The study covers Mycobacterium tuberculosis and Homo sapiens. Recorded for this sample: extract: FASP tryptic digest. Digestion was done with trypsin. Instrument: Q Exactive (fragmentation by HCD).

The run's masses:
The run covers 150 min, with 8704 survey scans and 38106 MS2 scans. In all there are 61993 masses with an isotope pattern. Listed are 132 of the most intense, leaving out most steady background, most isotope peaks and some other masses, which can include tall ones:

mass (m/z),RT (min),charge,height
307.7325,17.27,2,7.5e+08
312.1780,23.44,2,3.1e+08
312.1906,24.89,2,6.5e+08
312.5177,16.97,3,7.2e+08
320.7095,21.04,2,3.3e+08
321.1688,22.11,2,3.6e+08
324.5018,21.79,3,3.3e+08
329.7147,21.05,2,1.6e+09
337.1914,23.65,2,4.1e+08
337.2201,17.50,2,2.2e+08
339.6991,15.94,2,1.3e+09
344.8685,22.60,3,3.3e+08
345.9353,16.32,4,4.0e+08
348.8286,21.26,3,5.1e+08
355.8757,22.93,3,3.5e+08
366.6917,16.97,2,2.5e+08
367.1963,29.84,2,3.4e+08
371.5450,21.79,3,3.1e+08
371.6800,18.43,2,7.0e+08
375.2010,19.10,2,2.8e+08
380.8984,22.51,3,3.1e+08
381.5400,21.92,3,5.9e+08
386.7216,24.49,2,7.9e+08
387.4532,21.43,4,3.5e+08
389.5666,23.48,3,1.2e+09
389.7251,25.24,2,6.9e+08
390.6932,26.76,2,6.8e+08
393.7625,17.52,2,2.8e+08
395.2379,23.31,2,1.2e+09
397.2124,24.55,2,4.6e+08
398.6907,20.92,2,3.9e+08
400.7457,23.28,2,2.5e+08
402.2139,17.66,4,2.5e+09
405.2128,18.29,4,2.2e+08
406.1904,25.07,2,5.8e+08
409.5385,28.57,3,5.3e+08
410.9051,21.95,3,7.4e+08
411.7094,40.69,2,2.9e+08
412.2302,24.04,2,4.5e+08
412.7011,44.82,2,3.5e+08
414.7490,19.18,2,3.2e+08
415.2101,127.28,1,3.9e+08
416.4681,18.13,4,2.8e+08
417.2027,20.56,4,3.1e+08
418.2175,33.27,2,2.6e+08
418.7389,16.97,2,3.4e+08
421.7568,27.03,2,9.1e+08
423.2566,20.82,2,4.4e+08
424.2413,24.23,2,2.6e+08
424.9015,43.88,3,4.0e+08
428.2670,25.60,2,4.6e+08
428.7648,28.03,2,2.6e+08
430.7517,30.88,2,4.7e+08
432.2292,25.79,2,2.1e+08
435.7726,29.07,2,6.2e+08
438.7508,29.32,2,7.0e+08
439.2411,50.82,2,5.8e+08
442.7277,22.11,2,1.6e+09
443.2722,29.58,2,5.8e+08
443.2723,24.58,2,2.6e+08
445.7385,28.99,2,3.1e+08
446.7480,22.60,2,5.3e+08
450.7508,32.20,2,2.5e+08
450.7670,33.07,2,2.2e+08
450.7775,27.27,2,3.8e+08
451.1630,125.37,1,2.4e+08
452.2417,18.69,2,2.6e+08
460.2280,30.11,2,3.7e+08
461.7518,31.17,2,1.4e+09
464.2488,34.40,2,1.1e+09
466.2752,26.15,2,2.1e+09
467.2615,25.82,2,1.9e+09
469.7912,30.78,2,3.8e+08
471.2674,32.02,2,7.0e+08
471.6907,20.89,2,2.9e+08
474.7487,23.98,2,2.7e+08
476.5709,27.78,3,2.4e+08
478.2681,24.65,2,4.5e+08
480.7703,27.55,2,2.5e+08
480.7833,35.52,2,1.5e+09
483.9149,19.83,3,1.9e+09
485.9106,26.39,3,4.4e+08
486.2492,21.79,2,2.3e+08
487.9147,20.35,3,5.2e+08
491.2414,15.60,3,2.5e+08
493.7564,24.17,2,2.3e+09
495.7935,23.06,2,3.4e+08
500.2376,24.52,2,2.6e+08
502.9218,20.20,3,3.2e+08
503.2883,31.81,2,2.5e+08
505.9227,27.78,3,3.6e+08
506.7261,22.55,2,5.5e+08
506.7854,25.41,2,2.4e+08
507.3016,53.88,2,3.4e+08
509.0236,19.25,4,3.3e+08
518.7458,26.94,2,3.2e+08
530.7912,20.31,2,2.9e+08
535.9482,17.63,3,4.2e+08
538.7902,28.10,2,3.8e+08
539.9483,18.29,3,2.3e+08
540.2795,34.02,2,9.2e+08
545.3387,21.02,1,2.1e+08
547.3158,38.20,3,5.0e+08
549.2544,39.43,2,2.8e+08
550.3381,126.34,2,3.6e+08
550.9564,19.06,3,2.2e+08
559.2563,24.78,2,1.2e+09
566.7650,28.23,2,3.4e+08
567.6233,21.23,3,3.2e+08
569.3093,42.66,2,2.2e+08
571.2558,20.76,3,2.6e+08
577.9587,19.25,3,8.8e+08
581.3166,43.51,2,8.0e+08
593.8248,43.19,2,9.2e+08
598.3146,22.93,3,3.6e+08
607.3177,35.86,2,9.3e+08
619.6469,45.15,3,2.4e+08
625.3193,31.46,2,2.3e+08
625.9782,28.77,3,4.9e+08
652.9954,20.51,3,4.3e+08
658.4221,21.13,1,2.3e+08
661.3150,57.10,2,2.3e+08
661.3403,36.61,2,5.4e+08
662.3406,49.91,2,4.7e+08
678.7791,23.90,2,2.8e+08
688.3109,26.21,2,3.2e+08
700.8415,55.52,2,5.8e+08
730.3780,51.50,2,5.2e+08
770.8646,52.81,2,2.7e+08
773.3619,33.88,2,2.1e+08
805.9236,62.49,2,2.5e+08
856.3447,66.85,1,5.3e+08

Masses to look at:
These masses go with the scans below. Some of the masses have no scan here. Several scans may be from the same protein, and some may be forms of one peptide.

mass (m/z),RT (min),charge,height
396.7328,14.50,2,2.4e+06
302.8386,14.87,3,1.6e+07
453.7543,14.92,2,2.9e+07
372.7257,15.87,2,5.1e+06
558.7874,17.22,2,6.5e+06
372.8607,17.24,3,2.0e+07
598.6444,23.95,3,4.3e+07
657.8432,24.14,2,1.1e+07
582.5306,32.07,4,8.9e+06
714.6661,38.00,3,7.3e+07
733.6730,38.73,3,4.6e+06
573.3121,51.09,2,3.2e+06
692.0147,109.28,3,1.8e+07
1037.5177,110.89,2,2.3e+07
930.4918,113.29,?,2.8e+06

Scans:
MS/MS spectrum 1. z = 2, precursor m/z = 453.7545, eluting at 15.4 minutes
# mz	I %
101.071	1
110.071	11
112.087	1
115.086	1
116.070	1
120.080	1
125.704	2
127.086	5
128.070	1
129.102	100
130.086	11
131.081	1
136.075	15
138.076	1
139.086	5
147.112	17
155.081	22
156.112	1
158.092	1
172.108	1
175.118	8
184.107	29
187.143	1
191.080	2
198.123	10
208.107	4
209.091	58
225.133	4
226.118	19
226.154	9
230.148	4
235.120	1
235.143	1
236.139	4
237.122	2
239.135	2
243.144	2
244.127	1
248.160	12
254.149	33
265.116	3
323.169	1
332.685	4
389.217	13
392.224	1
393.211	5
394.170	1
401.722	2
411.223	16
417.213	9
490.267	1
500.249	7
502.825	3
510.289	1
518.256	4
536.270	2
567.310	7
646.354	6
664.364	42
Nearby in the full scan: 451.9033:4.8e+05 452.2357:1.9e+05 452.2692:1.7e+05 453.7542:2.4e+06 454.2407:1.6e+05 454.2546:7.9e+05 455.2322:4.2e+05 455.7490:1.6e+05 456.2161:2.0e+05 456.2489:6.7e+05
Annotation: 147.112 is y1; 248.160 is y2; 411.223 is y3; 510.289 is y4; 567.310 is y5; 664.364 is y6; 332.685 is y6^2; 243.144 is b2; 129.102 is y1-H2O; 130.086 is y1-NH3; 230.148 is y2-H2O; 393.211 is y3-H2O; 646.354 is y6-H2O; 225.133 is b2-H2O; 226.118 is b2-NH3; 323.169 is b3-NH3; 254.149 is internal-PGV; 417.213 is internal-PGVY; 518.256 is internal-PGVYT; 136.075 is Imm-Y
Sequences that fit:
  NKPGVYTK: almost certain

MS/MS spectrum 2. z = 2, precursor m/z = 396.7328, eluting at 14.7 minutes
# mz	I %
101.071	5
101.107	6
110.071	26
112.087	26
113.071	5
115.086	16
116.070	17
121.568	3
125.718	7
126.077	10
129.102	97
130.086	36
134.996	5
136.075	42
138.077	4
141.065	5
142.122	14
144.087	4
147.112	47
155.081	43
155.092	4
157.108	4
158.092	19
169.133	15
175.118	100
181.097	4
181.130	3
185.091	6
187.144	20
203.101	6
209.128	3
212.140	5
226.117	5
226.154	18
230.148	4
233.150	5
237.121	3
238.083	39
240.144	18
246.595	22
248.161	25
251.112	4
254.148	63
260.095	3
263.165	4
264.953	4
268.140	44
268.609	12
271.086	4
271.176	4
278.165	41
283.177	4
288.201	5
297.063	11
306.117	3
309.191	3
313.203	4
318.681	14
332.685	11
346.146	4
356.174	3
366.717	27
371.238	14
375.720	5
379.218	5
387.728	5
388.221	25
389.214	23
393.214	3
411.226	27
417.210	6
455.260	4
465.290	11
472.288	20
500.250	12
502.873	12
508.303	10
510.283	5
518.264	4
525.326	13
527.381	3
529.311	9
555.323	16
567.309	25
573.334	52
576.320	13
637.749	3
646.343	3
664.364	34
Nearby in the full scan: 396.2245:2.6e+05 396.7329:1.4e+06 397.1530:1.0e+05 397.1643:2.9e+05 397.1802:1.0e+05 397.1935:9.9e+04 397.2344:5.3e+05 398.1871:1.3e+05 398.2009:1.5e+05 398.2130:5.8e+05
Against scan 1, this peptide measures about 114.04 Da lighter. Recurring here: that scan's y1, y2, y3, y4, y5, y6 and y6^2.
Annotation: 147.112 is y1; 248.161 is y2; 411.226 is y3; 510.283 is y4; 567.309 is y5; 664.364 is y6; 332.685 is y6^2; 226.154 is b2; 283.177 is b3; 646.343 is b6; 129.102 is y1-H2O; 130.086 is y1-NH3; 230.148 is y2-H2O; 393.214 is y3-H2O; 209.128 is b2-NH3; 101.107 is a1; 387.728 is precursor-H2O^2; 388.221 is precursor-NH3^2; 254.148 is internal-PGV; 417.210 is internal-PGVY; 136.075 is Imm-Y
Sequences that fit:
  KPGVYTK: almost certain

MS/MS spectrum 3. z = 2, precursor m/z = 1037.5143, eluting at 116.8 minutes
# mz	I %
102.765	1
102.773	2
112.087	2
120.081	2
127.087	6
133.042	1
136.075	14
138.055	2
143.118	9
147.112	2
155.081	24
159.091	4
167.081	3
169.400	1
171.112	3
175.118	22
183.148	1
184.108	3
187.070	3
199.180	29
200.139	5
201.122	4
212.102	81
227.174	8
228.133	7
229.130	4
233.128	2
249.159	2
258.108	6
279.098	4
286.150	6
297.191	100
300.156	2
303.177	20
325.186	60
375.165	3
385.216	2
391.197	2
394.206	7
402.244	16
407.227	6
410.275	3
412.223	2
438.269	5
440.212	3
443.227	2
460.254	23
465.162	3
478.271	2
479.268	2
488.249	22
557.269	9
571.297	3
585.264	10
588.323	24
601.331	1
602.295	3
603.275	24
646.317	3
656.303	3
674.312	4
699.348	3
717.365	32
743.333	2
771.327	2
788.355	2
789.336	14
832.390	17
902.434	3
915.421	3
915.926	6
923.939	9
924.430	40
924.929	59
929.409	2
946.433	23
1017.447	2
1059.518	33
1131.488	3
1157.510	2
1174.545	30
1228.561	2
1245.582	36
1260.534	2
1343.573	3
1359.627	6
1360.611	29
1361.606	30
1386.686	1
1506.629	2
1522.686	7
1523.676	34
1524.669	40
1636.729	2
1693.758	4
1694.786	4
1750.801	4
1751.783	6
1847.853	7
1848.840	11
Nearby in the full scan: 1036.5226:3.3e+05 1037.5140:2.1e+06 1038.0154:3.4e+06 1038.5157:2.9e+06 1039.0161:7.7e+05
Annotation: 175.118 is y1; 303.177 is y2; 402.244 is y3; 588.323 is y4; 717.365 is y5; 832.390 is y6; 946.433 is y7; 1059.518 is y8; 1174.545 is y9; 1245.582 is y10; 1360.611 is y11; 1523.676 is y12; 1750.801 is y15; 1847.853 is y16; 924.430 is y16^2; 227.174 is b2; 438.269 is b5; 286.150 is y2-NH3; 385.216 is y3-NH3; 571.297 is y4-NH3; 699.348 is y5-H2O; 929.409 is y7-NH3; 1157.510 is y9-NH3; 1228.561 is y10-NH3; 1343.573 is y11-NH3; 915.421 is y16-H2O^2; 199.180 is a2; 410.275 is a5; 127.087 is internal-PG-CO; 143.118 is internal-GI-CO; 155.081 is internal-PG; 171.112 is internal-GI; 187.070 is internal-DA; 200.139 is internal-LN-CO; 212.102 is internal-PGG; 228.133 is internal-LN; 279.098 is internal-YD; 300.156 is internal-ADL; 325.186 is internal-IPGG; 391.197 is internal-GGIY; 465.162 is internal-YDAD; 488.249 is internal-PGGIY; 603.275 is internal-PGGIYD; 112.087 is Imm-R-NH3; 136.075 is Imm-Y; 159.091 is Imm-W; 915.926 is y16-H2O^2+i; 924.929 is y16^2+i; 1361.606 is y11+i; 1524.669 is y12+i
Sequences that fit:
  IIPGGIYDADLNDEWVQR: almost certain

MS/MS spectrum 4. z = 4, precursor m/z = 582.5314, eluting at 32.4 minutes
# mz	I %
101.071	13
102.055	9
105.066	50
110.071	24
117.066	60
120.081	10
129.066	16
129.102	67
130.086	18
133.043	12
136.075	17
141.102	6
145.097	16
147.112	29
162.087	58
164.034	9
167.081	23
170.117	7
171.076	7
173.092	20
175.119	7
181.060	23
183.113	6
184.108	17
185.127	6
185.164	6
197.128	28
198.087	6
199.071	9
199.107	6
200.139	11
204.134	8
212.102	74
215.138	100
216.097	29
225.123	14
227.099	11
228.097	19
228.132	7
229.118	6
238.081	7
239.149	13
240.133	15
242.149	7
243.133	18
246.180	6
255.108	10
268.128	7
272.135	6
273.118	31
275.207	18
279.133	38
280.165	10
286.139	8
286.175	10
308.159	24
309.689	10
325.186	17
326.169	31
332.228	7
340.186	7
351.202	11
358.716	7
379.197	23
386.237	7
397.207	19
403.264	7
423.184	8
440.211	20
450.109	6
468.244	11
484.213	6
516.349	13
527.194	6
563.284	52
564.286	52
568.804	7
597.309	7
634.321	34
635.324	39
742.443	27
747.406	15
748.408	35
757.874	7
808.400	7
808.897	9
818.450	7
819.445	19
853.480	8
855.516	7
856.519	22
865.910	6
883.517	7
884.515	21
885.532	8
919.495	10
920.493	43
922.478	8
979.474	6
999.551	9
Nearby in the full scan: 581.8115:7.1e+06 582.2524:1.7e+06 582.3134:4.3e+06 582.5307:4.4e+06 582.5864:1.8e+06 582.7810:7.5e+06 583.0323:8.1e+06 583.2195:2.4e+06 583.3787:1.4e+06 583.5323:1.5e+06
Annotation: nothing assigned
Sequences that fit: none found

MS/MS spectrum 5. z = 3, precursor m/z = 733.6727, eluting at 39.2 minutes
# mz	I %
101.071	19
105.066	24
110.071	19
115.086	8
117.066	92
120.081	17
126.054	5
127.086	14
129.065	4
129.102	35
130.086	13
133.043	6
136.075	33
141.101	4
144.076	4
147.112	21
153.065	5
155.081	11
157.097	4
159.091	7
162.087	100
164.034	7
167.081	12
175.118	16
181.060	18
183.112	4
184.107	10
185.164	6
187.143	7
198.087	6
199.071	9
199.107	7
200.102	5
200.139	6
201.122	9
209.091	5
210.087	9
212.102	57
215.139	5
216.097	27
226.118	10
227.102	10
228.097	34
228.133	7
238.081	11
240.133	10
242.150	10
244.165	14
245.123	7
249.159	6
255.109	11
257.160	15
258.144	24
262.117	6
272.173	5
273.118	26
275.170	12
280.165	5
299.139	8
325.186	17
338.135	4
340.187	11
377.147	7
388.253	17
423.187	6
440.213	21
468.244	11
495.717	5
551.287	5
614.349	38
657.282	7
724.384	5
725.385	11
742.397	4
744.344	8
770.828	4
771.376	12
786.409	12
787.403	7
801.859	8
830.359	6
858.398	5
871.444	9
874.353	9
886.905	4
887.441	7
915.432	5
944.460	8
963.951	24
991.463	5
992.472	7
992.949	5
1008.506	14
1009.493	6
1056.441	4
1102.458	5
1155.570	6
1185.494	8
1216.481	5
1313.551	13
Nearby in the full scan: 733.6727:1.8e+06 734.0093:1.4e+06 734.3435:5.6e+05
Annotation: 147.112 is y1; 275.170 is y2; 388.253 is y3; 614.349 is y5; 742.397 is y6; 871.444 is y7; 1008.506 is y8; 1155.570 is y9; 744.344 is y12^2; 801.859 is y13^2; 858.398 is y14^2; 915.432 is y15^2; 963.951 is y16^2; 273.118 is b2; 129.102 is y1-H2O; 130.086 is y1-NH3; 257.160 is y2-H2O; 258.144 is y2-NH3; 725.385 is y6-NH3; 255.109 is b2-H2O; 117.066 is a1; 245.123 is a2; 325.186 is internal-PNL; 340.187 is internal-PEL; 440.213 is internal-PNLD; 468.244 is internal-QPEL; 101.071 is Imm-Q; 110.071 is Imm-H; 120.081 is Imm-F; 133.043 is Imm-C(cam)
Sequences that fit:
  [Carbamidomethyl]-SQPNLDTC[Carbamidomethyl]AFHEQPELQK: more likely than not

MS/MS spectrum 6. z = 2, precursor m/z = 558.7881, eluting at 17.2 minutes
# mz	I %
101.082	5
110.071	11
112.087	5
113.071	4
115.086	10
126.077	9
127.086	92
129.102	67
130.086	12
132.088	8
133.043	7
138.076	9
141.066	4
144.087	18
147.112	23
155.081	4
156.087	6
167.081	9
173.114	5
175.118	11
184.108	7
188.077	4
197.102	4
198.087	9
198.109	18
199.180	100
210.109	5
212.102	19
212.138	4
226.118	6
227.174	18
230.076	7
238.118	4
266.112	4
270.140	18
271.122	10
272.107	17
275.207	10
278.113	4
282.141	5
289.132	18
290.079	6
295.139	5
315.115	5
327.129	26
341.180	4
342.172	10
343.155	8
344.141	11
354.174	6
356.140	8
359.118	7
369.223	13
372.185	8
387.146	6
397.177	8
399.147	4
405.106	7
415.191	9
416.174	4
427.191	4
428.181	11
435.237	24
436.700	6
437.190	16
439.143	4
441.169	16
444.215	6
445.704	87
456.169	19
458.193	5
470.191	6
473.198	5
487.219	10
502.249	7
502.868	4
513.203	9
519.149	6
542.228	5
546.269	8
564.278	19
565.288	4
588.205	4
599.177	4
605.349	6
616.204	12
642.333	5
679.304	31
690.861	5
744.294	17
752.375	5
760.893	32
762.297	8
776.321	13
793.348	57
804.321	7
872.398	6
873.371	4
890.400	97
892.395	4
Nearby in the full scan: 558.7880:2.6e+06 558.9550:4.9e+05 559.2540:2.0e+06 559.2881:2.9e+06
Annotation: 147.112 is y1; 275.207 is y2; 435.237 is y3; 564.278 is y4; 679.304 is y5; 793.348 is y6; 397.177 is y6^2; 890.400 is y7; 445.704 is y7^2; 502.249 is y8^2; 227.174 is b2; 129.102 is y1-H2O; 130.086 is y1-NH3; 546.269 is y4-H2O; 776.321 is y6-NH3; 872.398 is y7-H2O; 873.371 is y7-NH3; 436.700 is y7-H2O^2; 437.190 is y7-NH3^2; 199.180 is a2; 184.108 is internal-PN-CO; 212.102 is internal-PN; 230.076 is internal-ND; 289.132 is internal-C[Carbamidomethyl]K; 290.079 is internal-EC[Carbamidomethyl]; 327.129 is internal-PND; 359.118 is internal-NDE; 405.106 is internal-DEC[Carbamidomethyl]; 456.169 is internal-PNDE; 519.149 is internal-NDEC[Carbamidomethyl]; 616.204 is internal-PNDEC[Carbamidomethyl]; 744.294 is internal-PNDEC[Carbamidomethyl]K; 133.043 is Imm-C(cam)
Sequences that fit:
  ILPNDEC[Carbamidomethyl]KK: almost certain

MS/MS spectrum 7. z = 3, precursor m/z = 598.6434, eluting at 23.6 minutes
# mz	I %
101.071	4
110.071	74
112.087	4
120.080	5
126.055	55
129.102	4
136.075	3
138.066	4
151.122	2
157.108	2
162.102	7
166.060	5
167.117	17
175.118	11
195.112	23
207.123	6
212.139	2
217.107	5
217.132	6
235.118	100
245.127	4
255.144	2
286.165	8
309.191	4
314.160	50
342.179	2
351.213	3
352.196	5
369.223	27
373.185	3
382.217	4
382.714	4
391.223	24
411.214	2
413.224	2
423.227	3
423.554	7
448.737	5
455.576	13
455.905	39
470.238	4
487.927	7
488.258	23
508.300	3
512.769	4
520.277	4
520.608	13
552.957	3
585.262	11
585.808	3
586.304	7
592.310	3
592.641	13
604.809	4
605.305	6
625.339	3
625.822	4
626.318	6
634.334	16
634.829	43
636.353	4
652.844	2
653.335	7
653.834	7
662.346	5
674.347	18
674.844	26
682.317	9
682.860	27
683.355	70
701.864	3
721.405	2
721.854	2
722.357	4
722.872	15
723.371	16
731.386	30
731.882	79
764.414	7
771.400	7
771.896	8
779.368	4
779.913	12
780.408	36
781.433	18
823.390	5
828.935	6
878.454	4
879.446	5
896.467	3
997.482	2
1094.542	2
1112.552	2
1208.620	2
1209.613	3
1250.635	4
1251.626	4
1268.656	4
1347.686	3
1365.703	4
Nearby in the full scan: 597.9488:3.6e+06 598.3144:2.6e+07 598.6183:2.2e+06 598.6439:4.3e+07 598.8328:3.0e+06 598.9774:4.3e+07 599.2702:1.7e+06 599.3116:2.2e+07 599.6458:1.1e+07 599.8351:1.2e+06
Annotation: 175.118 is y1; 369.223 is y3; 781.433 is y6; 391.223 is y6^2; 896.467 is y7; 448.737 is y7^2; 512.769 is y8^2; 586.304 is y9^2; 1268.656 is y10; 634.829 is y10^2; 1365.703 is y11; 683.355 is y11^2; 731.882 is y12^2; 488.258 is y12^3; 780.408 is y13^2; 520.608 is y13^3; 828.935 is y14^2; 552.957 is y14^3; 235.118 is b2; 157.108 is y1-H2O; 255.144 is y2-NH3; 351.213 is y3-H2O; 352.196 is y3-NH3; 508.300 is y4-NH3; 636.353 is y5-NH3; 764.414 is y6-NH3; 382.714 is y6-NH3^2; 879.446 is y7-NH3; 1251.626 is y10-NH3; 626.318 is y10-NH3^2; 674.844 is y11-NH3^2; 723.371 is y12-NH3^2; 771.896 is y13-NH3^2; 217.107 is b2-H2O; 314.160 is b3-H2O; 411.214 is b4-H2O; 207.123 is a2; 592.641 is precursor-H2O^3; 167.117 is internal-PP-CO; 195.112 is internal-PP; 217.132 is internal-PF-CO; 245.127 is internal-PF; 342.179 is internal-PPF; 373.185 is internal-PFQ; 382.217 is internal-QRP; 413.224 is internal-QQR; 470.238 is internal-PPFQ; 682.317 is internal-PPPFQN[Deamidated]; 101.071 is Imm-Q; 110.071 is Imm-H; 112.087 is Imm-R-NH3; 120.080 is Imm-F
Sequences that fit:
  HPPPPPFQN[Deamidated]QQRPPR: almost certain

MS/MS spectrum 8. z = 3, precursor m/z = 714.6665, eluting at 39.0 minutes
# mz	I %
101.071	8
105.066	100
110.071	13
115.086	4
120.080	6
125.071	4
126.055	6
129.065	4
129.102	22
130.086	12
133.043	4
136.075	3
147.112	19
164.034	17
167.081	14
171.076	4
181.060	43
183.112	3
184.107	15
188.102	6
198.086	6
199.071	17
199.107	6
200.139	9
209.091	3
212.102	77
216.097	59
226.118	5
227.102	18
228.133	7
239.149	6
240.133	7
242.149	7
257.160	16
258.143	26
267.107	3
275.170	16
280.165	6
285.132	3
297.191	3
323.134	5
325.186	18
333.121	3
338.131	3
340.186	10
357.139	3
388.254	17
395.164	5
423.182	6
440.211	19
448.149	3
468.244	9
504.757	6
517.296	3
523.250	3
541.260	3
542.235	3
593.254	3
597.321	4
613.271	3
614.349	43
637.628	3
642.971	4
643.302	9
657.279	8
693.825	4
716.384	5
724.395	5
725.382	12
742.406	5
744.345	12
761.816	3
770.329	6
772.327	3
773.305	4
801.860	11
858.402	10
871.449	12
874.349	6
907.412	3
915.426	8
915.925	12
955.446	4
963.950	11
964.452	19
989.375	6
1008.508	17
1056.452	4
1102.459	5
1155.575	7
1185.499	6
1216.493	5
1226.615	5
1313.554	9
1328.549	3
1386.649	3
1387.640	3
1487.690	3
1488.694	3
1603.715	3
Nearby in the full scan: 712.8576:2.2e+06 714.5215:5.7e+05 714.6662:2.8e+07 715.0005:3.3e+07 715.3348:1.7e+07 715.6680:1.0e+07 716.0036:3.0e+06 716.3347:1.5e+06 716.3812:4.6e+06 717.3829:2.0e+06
Annotation: 147.112 is y1; 275.170 is y2; 388.254 is y3; 517.296 is y4; 614.349 is y5; 742.406 is y6; 871.449 is y7; 1008.508 is y8; 504.757 is y8^2; 1155.575 is y9; 1226.615 is y10; 1386.649 is y11; 693.825 is y11^2; 1487.690 is y12; 744.345 is y12^2; 801.860 is y13^2; 858.402 is y14^2; 915.426 is y15^2; 963.950 is y16^2; 642.971 is y16^3; 216.097 is b2; 129.102 is y1-H2O; 130.086 is y1-NH3; 257.160 is y2-H2O; 258.143 is y2-NH3; 597.321 is y5-NH3; 724.395 is y6-H2O; 725.382 is y6-NH3; 955.446 is y16-NH3^2; 198.086 is b2-H2O; 199.071 is b2-NH3; 523.250 is b5-NH3; 188.102 is a2; 325.186 is internal-PNL; 333.121 is internal-TC[Carbamidomethyl]A; 340.186 is internal-PEL; 395.164 is internal-HEQ; 440.211 is internal-PNLD; 448.149 is internal-DTC[Carbamidomethyl]A; 468.244 is internal-QPEL; 541.260 is internal-PNLDT; 542.235 is internal-FHEQ; 101.071 is Imm-Q; 110.071 is Imm-H; 120.080 is Imm-F; 133.043 is Imm-C(cam); 643.302 is y16^3+i; 915.925 is y15^2+i; 964.452 is y16^2+i; 1488.694 is y12+i
Sequences that fit:
  SQPNLDTC[Carbamidomethyl]AFHEQPELQK: almost certain

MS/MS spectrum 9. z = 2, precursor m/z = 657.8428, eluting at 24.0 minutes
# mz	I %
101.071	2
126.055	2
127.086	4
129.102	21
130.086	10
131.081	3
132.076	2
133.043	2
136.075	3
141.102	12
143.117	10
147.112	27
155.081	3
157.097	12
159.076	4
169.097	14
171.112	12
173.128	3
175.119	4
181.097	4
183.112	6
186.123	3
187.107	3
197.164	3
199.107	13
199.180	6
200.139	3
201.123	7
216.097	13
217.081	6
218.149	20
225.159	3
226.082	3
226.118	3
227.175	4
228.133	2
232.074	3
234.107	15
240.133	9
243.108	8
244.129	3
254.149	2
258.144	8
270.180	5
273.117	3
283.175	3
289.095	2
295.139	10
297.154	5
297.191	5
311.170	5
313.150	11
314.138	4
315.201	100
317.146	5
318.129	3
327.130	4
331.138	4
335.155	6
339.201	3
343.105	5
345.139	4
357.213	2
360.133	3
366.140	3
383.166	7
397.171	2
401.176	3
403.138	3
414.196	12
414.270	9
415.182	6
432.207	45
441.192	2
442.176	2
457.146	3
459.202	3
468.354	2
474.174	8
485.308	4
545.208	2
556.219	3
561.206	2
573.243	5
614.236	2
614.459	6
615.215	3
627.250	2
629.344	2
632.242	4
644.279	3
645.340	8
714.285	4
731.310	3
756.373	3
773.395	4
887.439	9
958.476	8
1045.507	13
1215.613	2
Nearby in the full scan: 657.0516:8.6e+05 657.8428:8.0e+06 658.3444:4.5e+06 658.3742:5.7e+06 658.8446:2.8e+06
Annotation: 147.112 is y1; 218.149 is y2; 315.201 is y3; 414.270 is y4; 485.308 is y5; 645.340 is y6; 773.395 is y7; 887.439 is y8; 958.476 is y9; 1045.507 is y10; 1215.613 is y12; 157.097 is b2; 270.180 is b3; 357.213 is b4; 130.086 is y1-NH3; 200.139 is y2-H2O; 201.123 is y2-NH3; 297.191 is y3-H2O; 756.373 is y7-NH3; 339.201 is b4-H2O; 129.102 is a2; 240.133 is internal-GLS-H2O; 258.144 is internal-GLS; 273.117 is internal-SAN; 360.133 is internal-QC[Carbamidomethyl]A; 401.176 is internal-SANQ; 403.138 is internal-NQC[Carbamidomethyl]; 459.202 is internal-QC[Carbamidomethyl]AV; 474.174 is internal-ANQC[Carbamidomethyl]; 101.071 is Imm-Q; 133.043 is Imm-C(cam)
Sequences that fit:
  VGLSANQC[Carbamidomethyl]AVPAK: almost certain

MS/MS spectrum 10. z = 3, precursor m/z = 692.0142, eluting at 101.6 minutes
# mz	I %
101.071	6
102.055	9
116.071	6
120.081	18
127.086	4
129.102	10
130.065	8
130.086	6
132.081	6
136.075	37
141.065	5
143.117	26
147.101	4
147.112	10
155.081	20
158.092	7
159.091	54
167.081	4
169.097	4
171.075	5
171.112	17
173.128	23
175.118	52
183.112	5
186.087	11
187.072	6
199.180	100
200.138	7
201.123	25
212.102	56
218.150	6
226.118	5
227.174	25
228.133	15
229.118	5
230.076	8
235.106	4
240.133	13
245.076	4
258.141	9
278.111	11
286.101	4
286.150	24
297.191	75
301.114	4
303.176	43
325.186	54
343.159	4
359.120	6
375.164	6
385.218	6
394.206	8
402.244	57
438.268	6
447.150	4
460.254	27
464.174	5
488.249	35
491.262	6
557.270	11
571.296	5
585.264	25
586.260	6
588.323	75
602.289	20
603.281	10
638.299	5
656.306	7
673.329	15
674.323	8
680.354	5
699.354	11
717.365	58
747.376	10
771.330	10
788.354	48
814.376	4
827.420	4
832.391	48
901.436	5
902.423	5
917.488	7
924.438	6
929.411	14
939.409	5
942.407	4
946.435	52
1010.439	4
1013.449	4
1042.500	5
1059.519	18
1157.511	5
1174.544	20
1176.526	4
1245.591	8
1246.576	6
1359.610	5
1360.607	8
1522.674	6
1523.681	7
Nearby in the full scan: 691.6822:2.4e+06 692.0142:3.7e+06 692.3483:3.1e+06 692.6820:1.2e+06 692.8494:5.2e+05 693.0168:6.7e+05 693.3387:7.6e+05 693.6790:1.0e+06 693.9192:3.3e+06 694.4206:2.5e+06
The same neutral mass as scan 3, in a different charge state, but 15 min earlier. Shared peaks include that scan's y5, y6, y7, y8, y9, y10, y11 and y12.
Annotation: 175.118 is y1; 303.176 is y2; 402.244 is y3; 588.323 is y4; 717.365 is y5; 832.391 is y6; 946.435 is y7; 1059.519 is y8; 1174.544 is y9; 1245.591 is y10; 1360.607 is y11; 1523.681 is y12; 227.174 is b2; 438.268 is b5; 158.092 is y1-NH3; 286.150 is y2-NH3; 385.218 is y3-NH3; 571.296 is y4-NH3; 699.354 is y5-H2O; 814.376 is y6-H2O; 929.411 is y7-NH3; 1042.500 is y8-NH3; 1157.511 is y9-NH3; 199.180 is a2; 127.086 is internal-PG-CO; 143.117 is internal-GI-CO; 155.081 is internal-PG; 171.112 is internal-GI; 187.072 is internal-DA; 200.138 is internal-LN-CO; 201.123 is internal-DL-CO; 212.102 is internal-PGG; 228.133 is internal-LN; 229.118 is internal-DL; 230.076 is internal-ND; 245.076 is internal-DE; 325.186 is internal-IPGG; 343.159 is internal-DLN; 359.120 is internal-NDE; 488.249 is internal-PGGIY; 101.071 is Imm-Q; 102.055 is Imm-E; 136.075 is Imm-Y; 159.091 is Imm-W
Sequences that fit:
  IIPGGIYDADLNDEWVQR: highly likely

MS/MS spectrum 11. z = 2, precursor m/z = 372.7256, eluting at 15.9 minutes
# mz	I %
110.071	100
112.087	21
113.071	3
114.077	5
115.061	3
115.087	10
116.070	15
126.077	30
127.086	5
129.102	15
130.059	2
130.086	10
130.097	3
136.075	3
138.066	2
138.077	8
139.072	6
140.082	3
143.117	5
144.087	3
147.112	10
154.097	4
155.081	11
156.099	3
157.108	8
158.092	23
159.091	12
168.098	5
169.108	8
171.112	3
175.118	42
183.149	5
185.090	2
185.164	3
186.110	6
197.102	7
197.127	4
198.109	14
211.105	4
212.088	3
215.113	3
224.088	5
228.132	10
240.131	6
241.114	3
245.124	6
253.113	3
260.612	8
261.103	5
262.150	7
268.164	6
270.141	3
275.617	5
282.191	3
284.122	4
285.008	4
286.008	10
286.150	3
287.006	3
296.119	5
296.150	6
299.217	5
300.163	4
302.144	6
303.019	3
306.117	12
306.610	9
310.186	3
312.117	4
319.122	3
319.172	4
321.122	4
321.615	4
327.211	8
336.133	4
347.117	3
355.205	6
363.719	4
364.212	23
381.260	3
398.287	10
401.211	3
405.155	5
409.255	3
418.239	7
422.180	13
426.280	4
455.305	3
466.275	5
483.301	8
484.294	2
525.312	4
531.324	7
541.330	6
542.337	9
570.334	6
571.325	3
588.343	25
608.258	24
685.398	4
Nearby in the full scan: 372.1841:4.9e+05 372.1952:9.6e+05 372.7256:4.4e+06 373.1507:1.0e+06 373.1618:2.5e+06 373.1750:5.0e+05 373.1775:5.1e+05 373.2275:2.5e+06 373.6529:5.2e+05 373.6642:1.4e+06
Annotation: 175.118 is y1; 262.150 is y2; 319.172 is y3; 418.239 is y4; 531.324 is y5; 588.343 is y6; 327.211 is b3; 426.280 is b4; 483.301 is b5; 570.334 is b6; 157.108 is y1-H2O; 158.092 is y1-NH3; 245.124 is y2-NH3; 302.144 is y3-NH3; 401.211 is y4-NH3; 197.102 is b2-NH3; 310.186 is b3-NH3; 409.255 is b4-NH3; 466.275 is b5-NH3; 299.217 is a3; 398.287 is a4; 455.305 is a5; 542.337 is a6; 363.719 is precursor-H2O^2; 364.212 is precursor-NH3^2; 112.087 is Imm-R-NH3
Sequences that fit:
  RGLVGSR: highly likely

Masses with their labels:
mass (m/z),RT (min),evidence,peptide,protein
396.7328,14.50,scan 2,KPGVYTK,"PRSS1 of Bos taurus (or a close relative), a contaminant"
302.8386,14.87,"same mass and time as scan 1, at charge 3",NKPGVYTK,"PRSS1 of Bos taurus (or a close relative), a contaminant"
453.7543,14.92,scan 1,NKPGVYTK,"PRSS1 of Bos taurus (or a close relative), a contaminant"
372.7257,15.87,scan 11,RGLVGSR,-
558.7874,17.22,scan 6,ILPNDEC[Carbamidomethyl]KK,KLK1
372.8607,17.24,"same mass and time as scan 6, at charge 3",ILPNDEC[Carbamidomethyl]KK,KLK1
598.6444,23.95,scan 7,HPPPPPFQN[Deamidated]QQRPPR,PRR4
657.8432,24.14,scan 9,VGLSANQC[Carbamidomethyl]AVPAK,TFF3
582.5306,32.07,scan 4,unknown,-
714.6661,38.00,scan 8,SQPNLDTC[Carbamidomethyl]AFHEQPELQK,CST4 (or a close relative)
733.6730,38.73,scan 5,[Carbamidomethyl]-SQPNLDTC[Carbamidomethyl]AFHEQPELQK (uncertain),"CST4 (or a close relative), if the peptide is right"
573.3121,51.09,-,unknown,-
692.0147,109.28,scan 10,IIPGGIYDADLNDEWVQR,CST4
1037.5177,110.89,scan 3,IIPGGIYDADLNDEWVQR,CST4
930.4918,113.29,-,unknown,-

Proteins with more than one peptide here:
- Scans 1 and 2: 2 peptides of Serine protease 1 (PRSS1, P00760, Bos taurus), a common contaminant. These scans cover residues 224-231 of its 246 residues. Each could also come from a close relative.
- Scans 3, 8 and 10: 2 peptides of Cystatin-S (CST4, P01036). These scans cover residues 29-46 and 97-114 of its 141 residues. 1 of the peptides could also come from a close relative. Scan 5 may belong here too.